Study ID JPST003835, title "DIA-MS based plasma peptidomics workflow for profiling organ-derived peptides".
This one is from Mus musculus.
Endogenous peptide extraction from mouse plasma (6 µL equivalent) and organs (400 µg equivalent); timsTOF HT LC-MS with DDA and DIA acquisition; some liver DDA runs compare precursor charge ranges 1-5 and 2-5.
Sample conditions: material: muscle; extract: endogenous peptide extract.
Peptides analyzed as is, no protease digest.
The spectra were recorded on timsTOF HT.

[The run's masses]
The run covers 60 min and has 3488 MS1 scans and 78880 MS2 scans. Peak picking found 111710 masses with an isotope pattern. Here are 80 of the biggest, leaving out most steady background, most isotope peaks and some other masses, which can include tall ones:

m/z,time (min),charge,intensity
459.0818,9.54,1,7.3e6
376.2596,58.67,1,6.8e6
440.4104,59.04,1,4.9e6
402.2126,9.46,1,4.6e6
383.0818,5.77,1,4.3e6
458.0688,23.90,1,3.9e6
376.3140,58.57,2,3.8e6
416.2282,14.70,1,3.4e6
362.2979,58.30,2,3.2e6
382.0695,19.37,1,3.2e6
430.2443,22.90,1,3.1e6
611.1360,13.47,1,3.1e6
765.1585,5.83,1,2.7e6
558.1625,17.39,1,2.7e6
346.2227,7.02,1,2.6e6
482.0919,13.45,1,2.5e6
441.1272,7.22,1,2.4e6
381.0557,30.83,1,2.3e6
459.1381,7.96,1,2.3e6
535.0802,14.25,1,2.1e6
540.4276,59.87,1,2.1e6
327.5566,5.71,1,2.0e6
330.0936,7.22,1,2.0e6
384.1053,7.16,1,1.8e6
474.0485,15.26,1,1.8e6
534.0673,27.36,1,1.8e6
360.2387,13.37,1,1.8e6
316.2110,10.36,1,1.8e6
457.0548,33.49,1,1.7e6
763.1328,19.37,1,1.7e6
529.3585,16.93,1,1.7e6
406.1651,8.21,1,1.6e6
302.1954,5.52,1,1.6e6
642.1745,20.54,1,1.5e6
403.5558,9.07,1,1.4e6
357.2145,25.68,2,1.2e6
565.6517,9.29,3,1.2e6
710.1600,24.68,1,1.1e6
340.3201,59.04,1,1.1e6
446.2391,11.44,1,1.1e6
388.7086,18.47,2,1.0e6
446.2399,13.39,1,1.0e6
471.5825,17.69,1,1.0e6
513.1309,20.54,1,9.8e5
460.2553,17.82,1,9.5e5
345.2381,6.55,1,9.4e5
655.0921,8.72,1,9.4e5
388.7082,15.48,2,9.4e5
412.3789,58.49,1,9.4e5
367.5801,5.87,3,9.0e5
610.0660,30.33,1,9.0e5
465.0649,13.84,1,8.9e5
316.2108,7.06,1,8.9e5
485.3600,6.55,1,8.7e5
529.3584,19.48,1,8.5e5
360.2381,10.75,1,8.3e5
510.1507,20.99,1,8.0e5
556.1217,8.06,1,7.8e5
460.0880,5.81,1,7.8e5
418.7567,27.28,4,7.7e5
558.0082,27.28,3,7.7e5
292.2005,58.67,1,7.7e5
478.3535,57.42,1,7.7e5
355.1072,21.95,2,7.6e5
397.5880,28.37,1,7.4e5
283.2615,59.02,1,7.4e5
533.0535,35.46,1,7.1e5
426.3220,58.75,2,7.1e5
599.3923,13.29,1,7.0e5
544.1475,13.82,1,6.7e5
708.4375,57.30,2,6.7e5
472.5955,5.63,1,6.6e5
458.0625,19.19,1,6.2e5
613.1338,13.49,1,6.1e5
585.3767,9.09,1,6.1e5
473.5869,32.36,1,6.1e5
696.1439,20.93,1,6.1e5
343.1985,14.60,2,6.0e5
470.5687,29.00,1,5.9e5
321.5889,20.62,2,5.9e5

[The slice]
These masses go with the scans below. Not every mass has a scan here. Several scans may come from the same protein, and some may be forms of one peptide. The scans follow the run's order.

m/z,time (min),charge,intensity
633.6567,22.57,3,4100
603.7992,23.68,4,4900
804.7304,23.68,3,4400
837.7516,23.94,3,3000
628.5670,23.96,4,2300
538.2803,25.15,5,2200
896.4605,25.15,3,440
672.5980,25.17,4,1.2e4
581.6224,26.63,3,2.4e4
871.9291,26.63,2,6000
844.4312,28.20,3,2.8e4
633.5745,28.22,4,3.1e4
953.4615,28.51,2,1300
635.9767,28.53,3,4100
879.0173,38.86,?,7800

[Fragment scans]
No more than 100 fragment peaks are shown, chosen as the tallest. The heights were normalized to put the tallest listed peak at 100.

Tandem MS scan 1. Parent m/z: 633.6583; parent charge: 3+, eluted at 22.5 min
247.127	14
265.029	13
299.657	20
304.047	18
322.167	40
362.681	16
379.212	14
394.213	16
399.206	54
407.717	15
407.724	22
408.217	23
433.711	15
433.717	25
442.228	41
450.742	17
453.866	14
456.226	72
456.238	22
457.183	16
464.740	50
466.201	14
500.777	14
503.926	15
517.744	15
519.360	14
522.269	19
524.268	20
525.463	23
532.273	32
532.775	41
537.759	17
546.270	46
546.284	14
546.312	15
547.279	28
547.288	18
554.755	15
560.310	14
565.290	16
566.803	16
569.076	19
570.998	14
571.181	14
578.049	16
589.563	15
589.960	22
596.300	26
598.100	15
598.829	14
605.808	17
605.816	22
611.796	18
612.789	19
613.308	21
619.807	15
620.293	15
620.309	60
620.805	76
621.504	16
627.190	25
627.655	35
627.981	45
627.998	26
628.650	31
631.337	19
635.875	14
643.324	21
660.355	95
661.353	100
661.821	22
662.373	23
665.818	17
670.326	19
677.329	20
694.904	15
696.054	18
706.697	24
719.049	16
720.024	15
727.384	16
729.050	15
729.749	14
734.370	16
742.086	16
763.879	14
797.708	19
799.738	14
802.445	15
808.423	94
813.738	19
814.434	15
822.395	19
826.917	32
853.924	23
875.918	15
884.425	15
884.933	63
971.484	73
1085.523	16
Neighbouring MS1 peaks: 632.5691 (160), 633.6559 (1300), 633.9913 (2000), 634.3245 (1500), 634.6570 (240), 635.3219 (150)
Annotation: y2 at 247.13, b5-NH3++ at 322.17, b6++ at 379.21, b7-NH3++ at 399.21, b7++ at 407.72, b8-NH3++ at 456.23, b8++ at 464.74, b9-NH3++ at 537.76, b9++ at 546.27, b4 at 546.31, y6 at 560.31, y12-NH3++ at 611.80, b10++ at 619.81, y12++ at 620.31, y12++ 13C at 620.81, precursor-H2O+++ at 627.66, precursor-NH3+++ at 627.98, b5-NH3 at 643.32, b5 at 660.36, y7 at 661.35, b11-NH3++ at 661.82, b11++ at 670.33, y13++ at 677.33, b12++ at 734.37, y8 at 808.42, b7 at 814.43, b15++ at 826.92, b16-NH3++ at 875.92, b16++ at 884.43, y9 at 971.48, y10 at 1085.52
Sequence: RKNFNPGNYFTKGGADL
Match probability: 99%
From: Semenoclotin (Q62216)

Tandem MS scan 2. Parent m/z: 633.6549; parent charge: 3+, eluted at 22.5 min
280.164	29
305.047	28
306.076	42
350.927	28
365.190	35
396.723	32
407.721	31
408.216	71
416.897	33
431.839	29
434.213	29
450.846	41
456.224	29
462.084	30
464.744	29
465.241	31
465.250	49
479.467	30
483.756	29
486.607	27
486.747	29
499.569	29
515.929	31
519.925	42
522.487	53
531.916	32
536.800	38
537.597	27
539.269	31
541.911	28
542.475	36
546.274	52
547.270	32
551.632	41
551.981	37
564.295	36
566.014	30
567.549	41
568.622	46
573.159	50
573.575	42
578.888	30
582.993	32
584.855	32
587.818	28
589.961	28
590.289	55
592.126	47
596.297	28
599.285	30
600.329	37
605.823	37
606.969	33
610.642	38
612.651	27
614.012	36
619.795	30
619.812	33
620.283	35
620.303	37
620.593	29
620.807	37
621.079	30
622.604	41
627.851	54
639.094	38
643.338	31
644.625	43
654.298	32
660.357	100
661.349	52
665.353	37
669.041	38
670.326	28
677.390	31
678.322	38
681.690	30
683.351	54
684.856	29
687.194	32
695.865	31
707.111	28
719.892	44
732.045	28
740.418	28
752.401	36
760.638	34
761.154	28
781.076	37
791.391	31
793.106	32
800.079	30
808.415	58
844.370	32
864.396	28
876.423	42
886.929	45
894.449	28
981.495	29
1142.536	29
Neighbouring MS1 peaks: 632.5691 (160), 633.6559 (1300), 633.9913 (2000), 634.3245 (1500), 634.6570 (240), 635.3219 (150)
The same precursor as scan 1 and at about the same time. Shared peaks include scan 1's b7++, b8++, b9++, b10++, b11++, y7, y8 and y12++.
Annotation: b7++ at 407.72, b8-NH3++ at 456.22, b8++ at 464.74, b9++ at 546.27, b10++ at 619.81, y12++ at 620.30, y12++ 13C at 620.81, b5-NH3 at 643.34, b5 at 660.36, y7 at 661.35, b11++ at 670.33, b14++ at 791.39, y8 at 808.42, y11 at 1142.54
Sequence: RKNFNPGNYFTKGGADL
Match probability: 99%
From: Semenoclotin (Q62216)

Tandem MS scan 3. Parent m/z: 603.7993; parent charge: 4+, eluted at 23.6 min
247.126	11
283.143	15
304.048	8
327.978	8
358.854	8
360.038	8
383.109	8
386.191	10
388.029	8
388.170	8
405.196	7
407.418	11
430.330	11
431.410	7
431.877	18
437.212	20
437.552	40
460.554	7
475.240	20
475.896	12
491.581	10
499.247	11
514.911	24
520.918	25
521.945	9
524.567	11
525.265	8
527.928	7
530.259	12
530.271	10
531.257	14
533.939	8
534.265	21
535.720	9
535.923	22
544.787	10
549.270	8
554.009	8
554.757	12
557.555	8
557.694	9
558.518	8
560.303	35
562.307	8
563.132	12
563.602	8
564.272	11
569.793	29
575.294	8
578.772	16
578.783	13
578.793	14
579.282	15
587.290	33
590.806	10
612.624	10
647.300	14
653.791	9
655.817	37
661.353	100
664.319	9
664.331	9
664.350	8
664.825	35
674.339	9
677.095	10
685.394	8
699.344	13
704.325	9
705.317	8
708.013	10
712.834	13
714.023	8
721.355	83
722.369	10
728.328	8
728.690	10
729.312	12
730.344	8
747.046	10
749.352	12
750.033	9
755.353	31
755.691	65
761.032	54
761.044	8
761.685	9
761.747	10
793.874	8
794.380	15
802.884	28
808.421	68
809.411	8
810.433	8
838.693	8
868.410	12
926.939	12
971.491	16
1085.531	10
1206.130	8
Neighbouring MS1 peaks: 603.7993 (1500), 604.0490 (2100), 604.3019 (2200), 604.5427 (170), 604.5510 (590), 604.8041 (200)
Compared with scan 1, this peptide measures about 513.22 Da heavier. The peaks in common include scan 1's y2, y6, y7, y8, y9 and y10. Shifted by that mass, divided by the ion's charge: that scan's b7++ to 664.33 (b11++ here), b8++ to 721.36 (b12++ here), b9++ to 802.88 (b13++ here), b11++ to 926.94 (b15++ here).
Annotation: y2 at 247.13, b8++ at 530.27, y10-H2O++ at 534.27, y6 at 560.30, b9-NH3++ at 578.78, b9-NH3++ 13C at 579.28, b9++ at 587.29, b11-NH3++ at 655.82, y7 at 661.35, b11++ at 664.33, b12-NH3++ at 712.83, b12++ at 721.36, b20+++ at 761.03, b13-H2O++ at 793.87, b13-NH3++ at 794.38, b13++ at 802.88, y8 at 808.42, b15++ at 926.94, y9 at 971.49, y10 at 1085.53
Sequence: QEQQRKNFNPGNYFTKGGADL
Match probability: 90%
From: Semenoclotin (Q62216)

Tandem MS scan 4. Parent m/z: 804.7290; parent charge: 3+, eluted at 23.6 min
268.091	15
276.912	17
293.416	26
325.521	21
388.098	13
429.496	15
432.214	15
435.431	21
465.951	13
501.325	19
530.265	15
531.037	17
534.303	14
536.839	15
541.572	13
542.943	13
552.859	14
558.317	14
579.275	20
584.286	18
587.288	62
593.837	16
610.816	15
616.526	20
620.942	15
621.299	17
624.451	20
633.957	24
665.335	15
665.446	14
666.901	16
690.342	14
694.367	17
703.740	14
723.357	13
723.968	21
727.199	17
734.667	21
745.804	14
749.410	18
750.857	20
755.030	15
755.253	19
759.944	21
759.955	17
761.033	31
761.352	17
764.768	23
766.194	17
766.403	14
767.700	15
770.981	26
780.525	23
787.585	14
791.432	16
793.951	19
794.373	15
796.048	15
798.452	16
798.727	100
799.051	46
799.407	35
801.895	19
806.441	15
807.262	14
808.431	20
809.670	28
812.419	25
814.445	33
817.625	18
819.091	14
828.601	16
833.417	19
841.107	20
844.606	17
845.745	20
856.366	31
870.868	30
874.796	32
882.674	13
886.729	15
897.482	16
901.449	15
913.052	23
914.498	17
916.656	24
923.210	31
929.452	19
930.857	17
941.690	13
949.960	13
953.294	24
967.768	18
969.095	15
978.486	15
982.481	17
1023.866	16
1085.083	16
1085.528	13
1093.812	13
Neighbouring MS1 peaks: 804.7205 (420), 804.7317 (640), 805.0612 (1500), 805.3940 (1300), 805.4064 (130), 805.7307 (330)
Same neutral mass as scan 3, at another charge and at about the same time. Recurring here: that scan's b8++, b9++, y8 and y10.
Annotation: y5 at 432.21, b8++ at 530.27, b9++ at 587.29, y14++ at 750.86, b13-NH3++ at 794.37, precursor-H2O+++ at 798.73, precursor-NH3+++ at 799.05, y8 at 808.43, b16-NH3++ at 982.48, y10 at 1085.53
Sequence: QEQQRKNFNPGNYFTKGGADL
Match probability: 85%
From: Semenoclotin (Q62216)

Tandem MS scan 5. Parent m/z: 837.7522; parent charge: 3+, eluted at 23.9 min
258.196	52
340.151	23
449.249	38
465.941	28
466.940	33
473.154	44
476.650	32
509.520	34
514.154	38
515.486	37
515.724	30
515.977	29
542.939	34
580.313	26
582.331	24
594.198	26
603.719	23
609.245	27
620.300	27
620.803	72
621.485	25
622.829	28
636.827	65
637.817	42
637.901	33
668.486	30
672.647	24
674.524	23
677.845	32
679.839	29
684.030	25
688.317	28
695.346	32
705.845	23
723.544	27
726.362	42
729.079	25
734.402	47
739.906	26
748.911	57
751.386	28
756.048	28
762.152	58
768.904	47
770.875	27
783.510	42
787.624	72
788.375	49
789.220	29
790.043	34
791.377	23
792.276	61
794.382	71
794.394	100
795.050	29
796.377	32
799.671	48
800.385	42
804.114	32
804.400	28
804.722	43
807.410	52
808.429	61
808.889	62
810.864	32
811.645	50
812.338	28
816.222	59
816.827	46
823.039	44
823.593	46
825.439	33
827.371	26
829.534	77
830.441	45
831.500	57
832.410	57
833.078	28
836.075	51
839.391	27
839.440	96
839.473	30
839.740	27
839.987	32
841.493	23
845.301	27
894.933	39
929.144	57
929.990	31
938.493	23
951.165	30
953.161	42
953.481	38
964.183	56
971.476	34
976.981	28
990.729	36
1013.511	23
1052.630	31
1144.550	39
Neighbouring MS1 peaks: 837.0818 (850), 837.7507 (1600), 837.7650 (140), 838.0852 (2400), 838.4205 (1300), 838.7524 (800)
Relative to scan 3, the neutral mass is about 99.07 Da heavier. The peaks in common include that scan's y8 and y9. Shifted by that mass, divided by the ion's charge: scan 3's b9++ to 636.83 (b10++ here), b12++ to 770.88 (b13++ here).
Annotation: b3-NH3 at 340.15, b7++ at 449.25, y12++ at 620.30, b10++ at 636.83, b6-H2O at 751.39, b13++ at 770.88, y21+++ at 804.72, y8 at 808.43, y9-H2O at 953.48, y9 at 971.48
Sequence: VQEQQRKNFNPGNYFTKGGADL
Match probability: 60%
From: Semenoclotin (Q62216), if the peptide is right

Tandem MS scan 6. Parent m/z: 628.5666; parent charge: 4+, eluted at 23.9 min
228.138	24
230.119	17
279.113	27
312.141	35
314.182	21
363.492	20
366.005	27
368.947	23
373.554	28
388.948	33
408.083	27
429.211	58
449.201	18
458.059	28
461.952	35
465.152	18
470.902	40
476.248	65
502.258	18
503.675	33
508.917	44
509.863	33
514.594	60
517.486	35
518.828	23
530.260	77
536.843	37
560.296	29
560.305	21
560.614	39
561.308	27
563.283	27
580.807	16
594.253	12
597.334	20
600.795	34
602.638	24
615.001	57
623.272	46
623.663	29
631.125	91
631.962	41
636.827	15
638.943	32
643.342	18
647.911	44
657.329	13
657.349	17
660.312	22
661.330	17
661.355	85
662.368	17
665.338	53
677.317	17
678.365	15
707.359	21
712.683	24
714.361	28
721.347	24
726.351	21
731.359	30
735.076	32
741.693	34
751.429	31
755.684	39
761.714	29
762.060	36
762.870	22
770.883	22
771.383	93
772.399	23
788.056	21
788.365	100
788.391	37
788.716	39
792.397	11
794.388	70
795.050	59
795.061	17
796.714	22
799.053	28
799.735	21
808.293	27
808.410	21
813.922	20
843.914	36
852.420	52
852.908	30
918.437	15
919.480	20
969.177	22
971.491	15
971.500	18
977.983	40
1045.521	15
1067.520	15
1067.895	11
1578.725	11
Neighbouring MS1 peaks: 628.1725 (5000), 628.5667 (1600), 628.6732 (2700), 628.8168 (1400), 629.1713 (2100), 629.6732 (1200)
Relative to scan 3, this peptide measures about 99.07 Da heavier. Recurring here: scan 3's y6, y7, y8 and y9. Shifted by that mass, divided by the ion's charge: scan 3's b9++ to 636.83 (b10++ here), b12++ to 770.88 (b13++ here), b13++ to 852.42 (b14++ here).
Annotation: b2 at 228.14, b12+++ at 476.25, y6 at 560.31, b10++ at 636.83, y7-H2O at 643.34, y7 at 661.36, y13++ at 677.32, b13++ at 770.88, y8 at 808.41, b14-NH3++ at 843.91, b14++ at 852.42, y9 at 971.49, y10-H2O at 1067.52
Sequence: VQEQQRKNFNPGNYFTKGGADL
Match probability: 90%
From: Semenoclotin (Q62216)

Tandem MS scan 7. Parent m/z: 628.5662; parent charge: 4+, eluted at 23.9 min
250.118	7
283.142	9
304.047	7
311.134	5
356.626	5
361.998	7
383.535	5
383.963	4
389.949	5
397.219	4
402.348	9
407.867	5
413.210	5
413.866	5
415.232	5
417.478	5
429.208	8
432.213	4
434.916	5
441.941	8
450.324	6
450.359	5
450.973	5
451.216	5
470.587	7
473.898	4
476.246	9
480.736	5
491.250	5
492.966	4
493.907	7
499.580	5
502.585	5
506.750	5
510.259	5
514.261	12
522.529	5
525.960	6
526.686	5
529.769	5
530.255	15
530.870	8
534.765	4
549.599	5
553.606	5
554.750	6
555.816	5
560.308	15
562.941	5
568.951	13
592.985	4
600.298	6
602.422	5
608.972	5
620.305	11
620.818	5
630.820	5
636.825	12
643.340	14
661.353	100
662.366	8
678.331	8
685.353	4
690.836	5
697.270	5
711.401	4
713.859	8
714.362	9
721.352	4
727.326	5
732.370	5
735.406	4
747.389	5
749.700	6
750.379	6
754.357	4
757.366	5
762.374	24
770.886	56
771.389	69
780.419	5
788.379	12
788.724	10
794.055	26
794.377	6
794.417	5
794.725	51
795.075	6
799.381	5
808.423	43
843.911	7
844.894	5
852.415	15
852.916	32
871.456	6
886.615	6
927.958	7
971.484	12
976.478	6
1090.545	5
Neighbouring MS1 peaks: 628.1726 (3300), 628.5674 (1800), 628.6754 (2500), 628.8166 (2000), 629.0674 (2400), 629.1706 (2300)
The same precursor as scan 6 and at about the same time. The peaks in common include that scan's b10++, b12+++, b13++, b14++, y6, y7, y8 and y9.
Annotation: y5 at 432.21, b12+++ at 476.25, b13+++ at 514.26, y6 at 560.31, y12++ at 620.31, b10++ at 636.83, y7-H2O at 643.34, y7 at 661.35, b11++ at 685.35, b12++ at 713.86, b12++ 13C at 714.36, b13-NH3++ at 762.37, b13++ at 770.89, b13++ 13C at 771.39, b21+++ at 794.06, y8 at 808.42, b14-NH3++ at 843.91, b14++ at 852.42, y9 at 971.48, b16++ at 976.48
Sequence: VQEQQRKNFNPGNYFTKGGADL
Match probability: 90%
From: Semenoclotin (Q62216)

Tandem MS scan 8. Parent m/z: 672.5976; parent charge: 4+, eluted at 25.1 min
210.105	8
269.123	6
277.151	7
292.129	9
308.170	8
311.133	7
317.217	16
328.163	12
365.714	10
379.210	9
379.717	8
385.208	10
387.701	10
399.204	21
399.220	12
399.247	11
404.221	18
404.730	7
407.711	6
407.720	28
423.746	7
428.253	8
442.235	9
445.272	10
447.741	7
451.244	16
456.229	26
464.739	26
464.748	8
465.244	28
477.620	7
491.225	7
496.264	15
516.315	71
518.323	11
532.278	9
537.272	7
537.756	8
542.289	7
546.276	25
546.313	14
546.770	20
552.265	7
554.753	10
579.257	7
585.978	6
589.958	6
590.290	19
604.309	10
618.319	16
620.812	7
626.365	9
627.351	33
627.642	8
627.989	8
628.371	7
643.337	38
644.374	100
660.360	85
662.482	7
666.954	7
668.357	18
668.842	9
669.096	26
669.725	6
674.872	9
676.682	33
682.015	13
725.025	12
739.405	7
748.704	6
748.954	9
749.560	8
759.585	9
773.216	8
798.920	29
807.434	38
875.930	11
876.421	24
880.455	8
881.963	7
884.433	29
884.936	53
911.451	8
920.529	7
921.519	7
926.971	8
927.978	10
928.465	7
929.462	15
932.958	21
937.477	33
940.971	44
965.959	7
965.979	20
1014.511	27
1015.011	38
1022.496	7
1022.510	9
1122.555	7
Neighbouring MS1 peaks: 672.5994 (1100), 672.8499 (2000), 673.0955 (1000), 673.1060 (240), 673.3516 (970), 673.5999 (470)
Relative to scan 1, the neutral mass is about 788.41 Da heavier. Shared peaks include scan 1's b4, b5, b6++, b7++, b8++, b9++ and b16++. Moved by the same mass, divided by the ion's charge: that scan's y12++ to 1014.51 (y19++ here).
Annotation: internal-NPG at 269.12, internal-YQ at 292.13, y3 at 317.22, internal-QAQ at 328.16, b6++ at 379.21, b7-NH3++ at 399.20, b3 at 399.25, y7++ at 404.22, b7++ at 407.72, y4-NH3 at 428.25, y4 at 445.27, b8-NH3++ at 456.23, b8++ at 464.74, b8++ 13C at 465.24, internal-YQAQ at 491.23, y5 at 516.32, a4 at 518.32, b9-H2O++ at 537.27, b9-NH3++ at 537.76, b9++ at 546.28, b4 at 546.31, internal-PGNYF at 579.26, b16+++ at 589.96, y6-NH3 at 627.35, b17+++ at 627.64, b5-NH3 at 643.34, y6 at 644.37, b5 at 660.36, y13++ at 674.87, y19+++ at 676.68, b18+++ at 682.02, b6-H2O at 739.41, y15++ at 798.92, y7 at 807.43, b16-NH3++ at 875.93, y16++ at 880.46, b16++ at 884.43, b16++ 13C at 884.94, b8-NH3 at 911.45, y8 at 920.53, b8 at 928.47, y17++ at 937.48, b17++ at 940.97, y18++ at 965.98, y19++ at 1014.51, y19++ 13C at 1015.01, b18++ at 1022.51
Sequence: RKNFNPGNYFTKGGADLYQAQLKG
Match probability: 99%
From: Semenoclotin (Q62216)

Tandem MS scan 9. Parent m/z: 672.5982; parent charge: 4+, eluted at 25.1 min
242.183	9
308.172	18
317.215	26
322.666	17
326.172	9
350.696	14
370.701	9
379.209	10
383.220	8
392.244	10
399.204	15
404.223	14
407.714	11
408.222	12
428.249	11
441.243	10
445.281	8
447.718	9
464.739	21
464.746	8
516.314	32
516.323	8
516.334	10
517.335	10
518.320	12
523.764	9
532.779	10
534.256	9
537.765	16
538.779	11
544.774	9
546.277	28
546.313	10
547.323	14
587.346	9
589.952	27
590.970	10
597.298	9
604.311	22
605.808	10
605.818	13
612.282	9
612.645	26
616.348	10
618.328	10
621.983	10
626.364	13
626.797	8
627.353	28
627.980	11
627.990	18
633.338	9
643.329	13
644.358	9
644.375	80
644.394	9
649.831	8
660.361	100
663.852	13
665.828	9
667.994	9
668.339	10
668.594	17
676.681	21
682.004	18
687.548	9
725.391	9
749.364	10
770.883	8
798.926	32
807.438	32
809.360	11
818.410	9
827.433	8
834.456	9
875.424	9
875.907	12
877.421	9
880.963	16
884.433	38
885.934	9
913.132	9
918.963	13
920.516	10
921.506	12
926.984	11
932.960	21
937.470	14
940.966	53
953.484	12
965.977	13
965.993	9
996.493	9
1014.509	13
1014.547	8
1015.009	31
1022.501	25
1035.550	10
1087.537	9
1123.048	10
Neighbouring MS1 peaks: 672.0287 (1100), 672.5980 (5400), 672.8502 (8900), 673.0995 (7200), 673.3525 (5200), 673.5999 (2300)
The same precursor as scan 8 and at about the same time. Shared peaks include scan 8's y7, y7++, y8, y15++, y17++, y18++, y19++ and y19+++.
Annotation: y3 at 317.22, b6-NH3++ at 370.70, b6++ at 379.21, b7-NH3++ at 399.20, y7++ at 404.22, b7++ at 407.71, y4-NH3 at 428.25, internal-QAQL at 441.24, y4 at 445.28, b8++ at 464.74, y5 at 516.31, a4 at 518.32, b9-NH3++ at 537.77, b9++ at 546.28, b4 at 546.31, b16+++ at 589.95, y6-NH3 at 627.35, b5-NH3 at 643.33, y6 at 644.38, b5 at 660.36, precursor-NH3++++ at 668.34, precursor-NH3++++ 13C at 668.59, y19+++ at 676.68, b18+++ at 682.00, y14++ at 725.39, y15++ at 798.93, y7 at 807.44, b15-NH3++ at 818.41, b16-H2O++ at 875.42, b16-NH3++ at 875.91, b16++ at 884.43, y8 at 920.52, y17++ at 937.47, b17++ at 940.97, y18++ at 965.99, y19++ at 1014.51, y19++ 13C at 1015.01, b18++ at 1022.50, y9 at 1035.55
Sequence: RKNFNPGNYFTKGGADLYQAQLKG
Match probability: 99%
From: Semenoclotin (Q62216)

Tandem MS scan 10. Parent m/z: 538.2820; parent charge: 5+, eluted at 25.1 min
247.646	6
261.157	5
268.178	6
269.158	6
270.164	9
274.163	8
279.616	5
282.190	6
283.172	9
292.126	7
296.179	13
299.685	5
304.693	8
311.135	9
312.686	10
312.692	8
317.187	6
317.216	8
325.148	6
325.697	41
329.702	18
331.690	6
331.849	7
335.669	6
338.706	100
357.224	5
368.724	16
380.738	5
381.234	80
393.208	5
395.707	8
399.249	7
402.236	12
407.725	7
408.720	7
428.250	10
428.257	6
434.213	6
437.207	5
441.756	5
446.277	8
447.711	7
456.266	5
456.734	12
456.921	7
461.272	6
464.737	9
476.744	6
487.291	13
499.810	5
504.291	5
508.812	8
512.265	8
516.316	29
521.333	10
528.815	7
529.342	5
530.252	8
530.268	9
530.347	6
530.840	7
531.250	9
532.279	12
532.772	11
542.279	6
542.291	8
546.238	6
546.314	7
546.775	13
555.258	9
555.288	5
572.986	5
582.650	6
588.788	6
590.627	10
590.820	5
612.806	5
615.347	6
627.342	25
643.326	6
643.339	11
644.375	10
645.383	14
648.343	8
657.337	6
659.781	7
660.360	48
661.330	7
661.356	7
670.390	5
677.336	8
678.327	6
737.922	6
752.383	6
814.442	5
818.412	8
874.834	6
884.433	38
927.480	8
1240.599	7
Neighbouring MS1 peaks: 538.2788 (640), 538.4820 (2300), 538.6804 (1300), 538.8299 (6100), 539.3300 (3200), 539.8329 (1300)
The same neutral mass as scan 9, at another charge and at about the same time. Recurring here: scan 9's b4, b5, b7++, b8++, b16++, y3, y5 and y6.
Annotation: b2-NH3 at 268.18, y3 at 317.22, b3-H2O at 381.23, y7-NH3++ at 395.71, b3 at 399.25, b7++ at 407.73, y4-NH3 at 428.25, b8++ at 464.74, y5 at 516.32, b4 at 546.31, y6-NH3 at 627.34, b5-NH3 at 643.33, y6 at 644.38, b5 at 660.36, b11-H2O++ at 661.33, b7 at 814.44, b15-NH3++ at 818.41, b16++ at 884.43
Sequence: RKNFNPGNYFTKGGADLYQAQLKG
Match probability: 90%
From: Semenoclotin (Q62216)

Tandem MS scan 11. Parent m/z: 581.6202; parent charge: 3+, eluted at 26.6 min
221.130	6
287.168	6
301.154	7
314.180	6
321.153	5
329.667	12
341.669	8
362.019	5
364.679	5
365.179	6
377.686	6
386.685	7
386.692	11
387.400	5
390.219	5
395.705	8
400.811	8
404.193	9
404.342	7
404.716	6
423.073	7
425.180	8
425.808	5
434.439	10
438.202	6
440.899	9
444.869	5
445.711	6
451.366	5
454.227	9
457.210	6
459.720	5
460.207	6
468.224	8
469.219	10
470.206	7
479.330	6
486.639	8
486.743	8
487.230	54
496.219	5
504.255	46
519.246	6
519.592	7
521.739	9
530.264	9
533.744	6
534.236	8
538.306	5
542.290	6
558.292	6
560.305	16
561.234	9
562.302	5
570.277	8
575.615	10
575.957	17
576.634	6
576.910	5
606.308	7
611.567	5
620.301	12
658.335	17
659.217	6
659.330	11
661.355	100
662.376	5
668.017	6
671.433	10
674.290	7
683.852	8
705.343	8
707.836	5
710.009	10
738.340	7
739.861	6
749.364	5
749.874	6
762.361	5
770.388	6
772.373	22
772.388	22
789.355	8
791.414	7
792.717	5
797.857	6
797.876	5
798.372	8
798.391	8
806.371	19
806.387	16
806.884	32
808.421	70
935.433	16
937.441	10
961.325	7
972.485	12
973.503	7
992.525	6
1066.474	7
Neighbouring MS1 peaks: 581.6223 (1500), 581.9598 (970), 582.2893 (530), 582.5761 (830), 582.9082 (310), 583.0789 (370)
Against scan 2, the neutral mass is about 156.10 Da lighter. Recurring here: that scan's y7, y8 and y12++. Moved by the same mass, divided by the ion's charge: scan 2's b5 to 504.26 (b4 here), b7++ to 329.67 (b6++ here), b8++ to 386.69 (b7++ here), b9++ to 468.22 (b8++ here).
Annotation: b5++ at 301.15, internal-KGGA at 314.18, b6-NH3++ at 321.15, b6++ at 329.67, b7-H2O++ at 377.69, b7++ at 386.69, b3 at 390.22, y8-H2O++ at 395.71, y8++ at 404.72, internal-NYF at 425.18, b8++ at 468.22, b4-NH3 at 487.23, b4 at 504.26, y6-H2O at 542.29, y6 at 560.31, precursor-H2O+++ at 575.62, precursor-NH3+++ at 575.96, y12++ at 620.30, b6 at 658.34, y7 at 661.36, b14-H2O++ at 739.86, b7 at 772.37, b15-NH3++ at 797.88, b15-NH3++ 13C at 798.37, b15++ at 806.39, y8 at 808.42, b8 at 935.43
Sequence: KNFNPGNYFTKGGADL
Match probability: 99%
From: Semenoclotin (Q62216)

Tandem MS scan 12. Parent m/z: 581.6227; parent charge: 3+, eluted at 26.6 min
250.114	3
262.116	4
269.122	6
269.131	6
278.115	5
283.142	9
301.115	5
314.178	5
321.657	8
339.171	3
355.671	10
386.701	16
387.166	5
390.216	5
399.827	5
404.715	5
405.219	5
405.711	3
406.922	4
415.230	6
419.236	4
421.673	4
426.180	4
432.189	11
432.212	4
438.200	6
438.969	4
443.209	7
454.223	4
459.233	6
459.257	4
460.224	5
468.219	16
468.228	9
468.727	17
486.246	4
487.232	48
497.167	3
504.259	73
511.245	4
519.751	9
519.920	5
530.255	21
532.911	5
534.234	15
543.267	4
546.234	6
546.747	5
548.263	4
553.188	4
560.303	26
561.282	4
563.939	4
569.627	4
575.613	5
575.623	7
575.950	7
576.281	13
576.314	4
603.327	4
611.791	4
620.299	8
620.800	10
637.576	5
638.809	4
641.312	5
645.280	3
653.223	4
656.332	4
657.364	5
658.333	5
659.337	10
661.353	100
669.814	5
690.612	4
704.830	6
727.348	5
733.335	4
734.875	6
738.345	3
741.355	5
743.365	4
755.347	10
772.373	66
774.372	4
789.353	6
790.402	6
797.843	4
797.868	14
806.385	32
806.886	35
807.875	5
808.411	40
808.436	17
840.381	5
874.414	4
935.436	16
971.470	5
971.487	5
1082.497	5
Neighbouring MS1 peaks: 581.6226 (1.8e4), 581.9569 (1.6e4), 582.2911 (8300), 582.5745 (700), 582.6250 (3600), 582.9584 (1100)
Same precursor as scan 11 and at about the same time. Shared peaks include that scan's b8, b8++, b15++, y6, y7, y8, y8++ and y12++.
Annotation: internal-NY at 278.12, internal-GGAD at 301.12, b3 at 390.22, y8++ at 404.72, y8++ 13C at 405.22, internal-PGNY at 432.19, y5 at 432.21, b8++ at 468.22, y9++ at 486.25, b4-NH3 at 487.23, b4 at 504.26, y10++ at 543.27, y6 at 560.30, precursor-H2O+++ at 575.61, precursor-NH3+++ at 575.95, precursor-NH3+++ 13C at 576.28, y12-NH3++ at 611.79, y12++ at 620.30, y12++ 13C at 620.80, b6-NH3 at 641.31, b11++ at 656.33, b6 at 658.33, y7 at 661.35, b13-NH3++ at 704.83, b7-NH3 at 755.35, b7 at 772.37, y8-H2O at 790.40, b15-NH3++ at 797.87, b15++ at 806.39, b15++ 13C at 806.89, y15++ at 807.88, y8 at 808.41, b8 at 935.44, y9 at 971.49, b9 at 1082.50
Sequence: KNFNPGNYFTKGGADL
Match probability: 99%
From: Semenoclotin (Q62216)

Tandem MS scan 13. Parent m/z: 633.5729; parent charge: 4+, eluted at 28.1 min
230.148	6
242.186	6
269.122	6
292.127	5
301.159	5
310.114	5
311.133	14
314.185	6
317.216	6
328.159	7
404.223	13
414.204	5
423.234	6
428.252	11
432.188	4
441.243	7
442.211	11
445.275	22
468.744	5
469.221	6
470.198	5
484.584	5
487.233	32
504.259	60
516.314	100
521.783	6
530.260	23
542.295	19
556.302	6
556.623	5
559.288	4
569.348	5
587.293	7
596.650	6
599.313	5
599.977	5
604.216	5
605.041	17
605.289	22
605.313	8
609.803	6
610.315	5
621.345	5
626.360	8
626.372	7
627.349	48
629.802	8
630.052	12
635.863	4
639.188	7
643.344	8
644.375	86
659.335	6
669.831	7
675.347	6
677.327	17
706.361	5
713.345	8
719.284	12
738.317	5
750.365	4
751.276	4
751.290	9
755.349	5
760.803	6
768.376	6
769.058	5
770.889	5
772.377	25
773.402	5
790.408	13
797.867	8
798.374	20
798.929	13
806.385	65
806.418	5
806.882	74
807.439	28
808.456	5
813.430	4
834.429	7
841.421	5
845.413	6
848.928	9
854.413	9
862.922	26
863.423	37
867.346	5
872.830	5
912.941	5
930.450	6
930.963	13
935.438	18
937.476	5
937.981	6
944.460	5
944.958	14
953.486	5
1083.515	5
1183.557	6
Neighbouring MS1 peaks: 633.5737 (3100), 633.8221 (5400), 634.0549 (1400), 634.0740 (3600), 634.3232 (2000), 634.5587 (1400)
Relative to scan 8, this peptide measures about 156.10 Da lighter. Recurring here: that scan's y3, y4, y5, y6, y7, y7++, y15++ and y17++. Moved by the same mass, divided by the ion's charge: that scan's b5 to 504.26 (b4 here), b6++ to 301.16 (b5++ here), b8 to 772.38 (b7 here), b16++ to 806.39 (b15++ here), b17++ to 862.92 (b16++ here).
Annotation: internal-LK at 242.19, internal-YQ at 292.13, b5++ at 301.16, internal-KGGA at 314.19, y3 at 317.22, y7++ at 404.22, y4-NH3 at 428.25, internal-PGNY at 432.19, internal-QAQL at 441.24, y4 at 445.28, b4-NH3 at 487.23, b4 at 504.26, y5 at 516.31, y6-NH3 at 627.35, y6 at 644.38, b13++ at 713.35, b7-NH3 at 755.35, b7 at 772.38, y7-NH3 at 790.41, b15-NH3++ at 797.87, y15++ at 798.93, b15++ at 806.39, b15++ 13C at 806.88, y7 at 807.44, b16-NH3++ at 854.41, b16++ at 862.92, b16++ 13C at 863.42, b8 at 935.44, y17++ at 937.48, y17++ 13C at 937.98, b17++ at 944.46, b10 at 1183.56
Sequence: KNFNPGNYFTKGGADLYQAQLKG
Match probability: 99%
From: Semenoclotin (Q62216)

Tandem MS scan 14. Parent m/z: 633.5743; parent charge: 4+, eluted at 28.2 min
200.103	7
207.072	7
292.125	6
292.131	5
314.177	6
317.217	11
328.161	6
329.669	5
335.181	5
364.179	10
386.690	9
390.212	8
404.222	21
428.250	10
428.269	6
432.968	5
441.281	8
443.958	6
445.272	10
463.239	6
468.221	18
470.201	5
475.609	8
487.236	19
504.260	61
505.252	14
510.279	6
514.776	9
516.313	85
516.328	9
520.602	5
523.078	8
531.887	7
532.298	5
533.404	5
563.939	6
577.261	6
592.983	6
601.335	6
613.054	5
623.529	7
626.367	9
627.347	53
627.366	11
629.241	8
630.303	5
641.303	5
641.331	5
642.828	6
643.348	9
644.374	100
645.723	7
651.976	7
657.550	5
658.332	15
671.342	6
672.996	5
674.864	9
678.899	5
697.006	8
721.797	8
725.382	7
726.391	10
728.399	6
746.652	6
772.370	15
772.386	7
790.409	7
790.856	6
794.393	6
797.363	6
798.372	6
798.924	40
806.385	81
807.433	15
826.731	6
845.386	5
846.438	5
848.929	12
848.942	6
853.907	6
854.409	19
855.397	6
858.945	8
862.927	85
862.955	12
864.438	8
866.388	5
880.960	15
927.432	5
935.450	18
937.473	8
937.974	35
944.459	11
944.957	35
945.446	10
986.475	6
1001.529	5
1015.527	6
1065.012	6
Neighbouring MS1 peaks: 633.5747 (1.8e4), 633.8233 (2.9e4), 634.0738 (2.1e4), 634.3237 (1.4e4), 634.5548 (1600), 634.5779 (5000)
The same precursor as scan 13 and at about the same time. Shared peaks include that scan's y3, y4, y5, y6, y7, y7++, y15++ and y17++.
Annotation: internal-QA at 200.10, internal-YQ at 292.13, y6-NH3++ at 314.18, y3 at 317.22, internal-QAQ at 328.16, b6++ at 329.67, b7++ at 386.69, b3 at 390.21, y7++ at 404.22, y4-NH3 at 428.25, internal-AQLK at 441.28, y4 at 445.27, b8++ at 468.22, b4-NH3 at 487.24, b4 at 504.26, y5 at 516.31, y6-NH3 at 627.35, b6-NH3 at 641.30, y6 at 644.37, b6 at 658.33, y13++ at 674.86, y14++ at 725.38, b7 at 772.37, y7-NH3 at 790.41, b15-H2O++ at 797.36, y15++ at 798.92, b15++ at 806.39, y7 at 807.43, b16-H2O++ at 853.91, b16-NH3++ at 854.41, b16++ at 862.93, b8 at 935.45, y17++ at 937.47, b17++ at 944.46
Sequence: KNFNPGNYFTKGGADLYQAQLKG
Match probability: 99%
From: Semenoclotin (Q62216)

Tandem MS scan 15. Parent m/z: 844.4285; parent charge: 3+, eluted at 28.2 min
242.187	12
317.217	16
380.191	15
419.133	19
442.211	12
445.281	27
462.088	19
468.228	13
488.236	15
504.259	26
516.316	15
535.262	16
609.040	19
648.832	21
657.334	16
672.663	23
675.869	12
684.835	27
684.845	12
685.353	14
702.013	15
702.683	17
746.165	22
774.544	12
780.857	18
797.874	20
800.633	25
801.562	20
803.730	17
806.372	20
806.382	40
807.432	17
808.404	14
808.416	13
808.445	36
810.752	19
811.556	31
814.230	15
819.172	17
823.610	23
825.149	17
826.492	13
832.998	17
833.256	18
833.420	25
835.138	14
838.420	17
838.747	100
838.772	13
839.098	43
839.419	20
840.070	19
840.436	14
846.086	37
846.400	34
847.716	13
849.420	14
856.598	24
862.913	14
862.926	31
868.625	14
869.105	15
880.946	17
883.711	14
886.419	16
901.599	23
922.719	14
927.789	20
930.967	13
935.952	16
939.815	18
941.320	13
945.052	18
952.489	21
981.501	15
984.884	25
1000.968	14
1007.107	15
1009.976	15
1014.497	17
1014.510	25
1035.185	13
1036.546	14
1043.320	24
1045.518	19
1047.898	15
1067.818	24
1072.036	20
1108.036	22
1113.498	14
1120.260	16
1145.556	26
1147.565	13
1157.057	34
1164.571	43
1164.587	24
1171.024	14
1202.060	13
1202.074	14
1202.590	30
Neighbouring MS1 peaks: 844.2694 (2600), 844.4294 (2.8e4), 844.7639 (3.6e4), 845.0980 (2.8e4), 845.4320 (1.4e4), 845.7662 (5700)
The same neutral mass as scan 13, in a different charge state and at about the same time. Shared peaks include that scan's b4, b15++, b16++, y3, y4, y5 and y7.
Annotation: y3 at 317.22, y4 at 445.28, b8++ at 468.23, b4 at 504.26, y5 at 516.32, b12++ at 684.84, b15-NH3++ at 797.87, b15++ at 806.38, y7 at 807.43, precursor-H2O+++ at 838.42, precursor-NH3+++ at 838.75, b16++ at 862.93, b17-NH3++ at 935.95, y19++ at 1014.51, b20++ at 1108.04, b21++ at 1164.57, y22++ at 1202.07
Sequence: KNFNPGNYFTKGGADLYQAQLKG
Match probability: 90%
From: Semenoclotin (Q62216)

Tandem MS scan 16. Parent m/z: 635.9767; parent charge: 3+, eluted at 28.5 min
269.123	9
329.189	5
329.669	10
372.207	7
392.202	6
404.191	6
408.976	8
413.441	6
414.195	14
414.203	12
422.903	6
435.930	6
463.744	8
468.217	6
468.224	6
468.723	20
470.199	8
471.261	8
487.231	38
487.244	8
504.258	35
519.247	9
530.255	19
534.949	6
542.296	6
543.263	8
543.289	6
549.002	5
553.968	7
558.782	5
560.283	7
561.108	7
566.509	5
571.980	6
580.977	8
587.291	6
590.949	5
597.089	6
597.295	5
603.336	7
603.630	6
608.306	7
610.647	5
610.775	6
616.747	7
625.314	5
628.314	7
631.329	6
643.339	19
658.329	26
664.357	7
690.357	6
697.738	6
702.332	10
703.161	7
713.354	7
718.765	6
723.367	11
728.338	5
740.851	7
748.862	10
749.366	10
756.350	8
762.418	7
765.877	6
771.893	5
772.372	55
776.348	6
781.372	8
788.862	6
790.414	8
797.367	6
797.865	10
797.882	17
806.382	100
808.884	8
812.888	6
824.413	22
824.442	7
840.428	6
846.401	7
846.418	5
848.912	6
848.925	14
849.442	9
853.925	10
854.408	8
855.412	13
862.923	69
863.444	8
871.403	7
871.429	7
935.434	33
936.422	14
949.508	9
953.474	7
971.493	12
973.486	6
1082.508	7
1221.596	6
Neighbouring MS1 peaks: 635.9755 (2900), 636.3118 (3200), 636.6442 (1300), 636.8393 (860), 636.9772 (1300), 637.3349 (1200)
Relative to scan 12, the neutral mass is about 163.06 Da heavier. The peaks in common include that scan's b4, b6, b7, b8, b8++, b9 and b15++. Moved by the same mass: that scan's y6 to 723.37 (y7 here), y7 to 824.41 (y8 here), y8 to 971.49 (y9 here).
Annotation: internal-NPG at 269.12, b6++ at 329.67, b3-H2O at 372.21, y8-NH3++ at 404.19, b8++ at 468.22, b4-NH3 at 487.23, b4 at 504.26, y10-H2O++ at 558.78, b6 at 658.33, b13++ at 713.35, y7 at 723.37, b14++ at 748.86, b14++ 13C at 749.37, b7 at 772.37, b15-H2O++ at 797.37, b15-NH3++ at 797.87, b15++ at 806.38, y8 at 824.41, b16-H2O++ at 853.93, b16-NH3++ at 854.41, b16++ at 862.92, b8 at 935.43, y9-H2O at 953.47, y9 at 971.49, b9 at 1082.51
Sequence: KNFNPGNYFTKGGADLY
Match probability: 99%
From: Semenoclotin (Q62216)

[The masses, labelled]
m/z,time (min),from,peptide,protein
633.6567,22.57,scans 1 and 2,RKNFNPGNYFTKGGADL,Semenoclotin (Q62216)
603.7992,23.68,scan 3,QEQQRKNFNPGNYFTKGGADL,Semenoclotin (Q62216)
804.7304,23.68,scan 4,QEQQRKNFNPGNYFTKGGADL,Semenoclotin (Q62216)
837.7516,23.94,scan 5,VQEQQRKNFNPGNYFTKGGADL (uncertain),"Semenoclotin (Q62216), if the peptide is right"
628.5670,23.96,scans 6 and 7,VQEQQRKNFNPGNYFTKGGADL,Semenoclotin (Q62216)
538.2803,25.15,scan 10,RKNFNPGNYFTKGGADLYQAQLKG,Semenoclotin (Q62216)
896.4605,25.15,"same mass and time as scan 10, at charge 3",RKNFNPGNYFTKGGADLYQAQLKG,Semenoclotin (Q62216)
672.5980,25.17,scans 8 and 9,RKNFNPGNYFTKGGADLYQAQLKG,Semenoclotin (Q62216)
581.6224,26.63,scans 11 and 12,KNFNPGNYFTKGGADL,Semenoclotin (Q62216)
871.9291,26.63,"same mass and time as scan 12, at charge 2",KNFNPGNYFTKGGADL,Semenoclotin (Q62216)
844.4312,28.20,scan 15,KNFNPGNYFTKGGADLYQAQLKG,Semenoclotin (Q62216)
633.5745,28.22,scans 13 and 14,KNFNPGNYFTKGGADLYQAQLKG,Semenoclotin (Q62216)
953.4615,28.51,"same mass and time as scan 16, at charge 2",KNFNPGNYFTKGGADLY,Semenoclotin (Q62216)
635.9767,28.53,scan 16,KNFNPGNYFTKGGADLY,Semenoclotin (Q62216)
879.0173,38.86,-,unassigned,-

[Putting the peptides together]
- Scans 1, 2, 3, 4, 6, 7, 8, 9, 10, 11, 12, 13, 14, 15 and 16: 7 peptides of Semenoclotin (Q62216). These scans cover residues 347-375 of its 375 residues. Scan 5 may belong here too.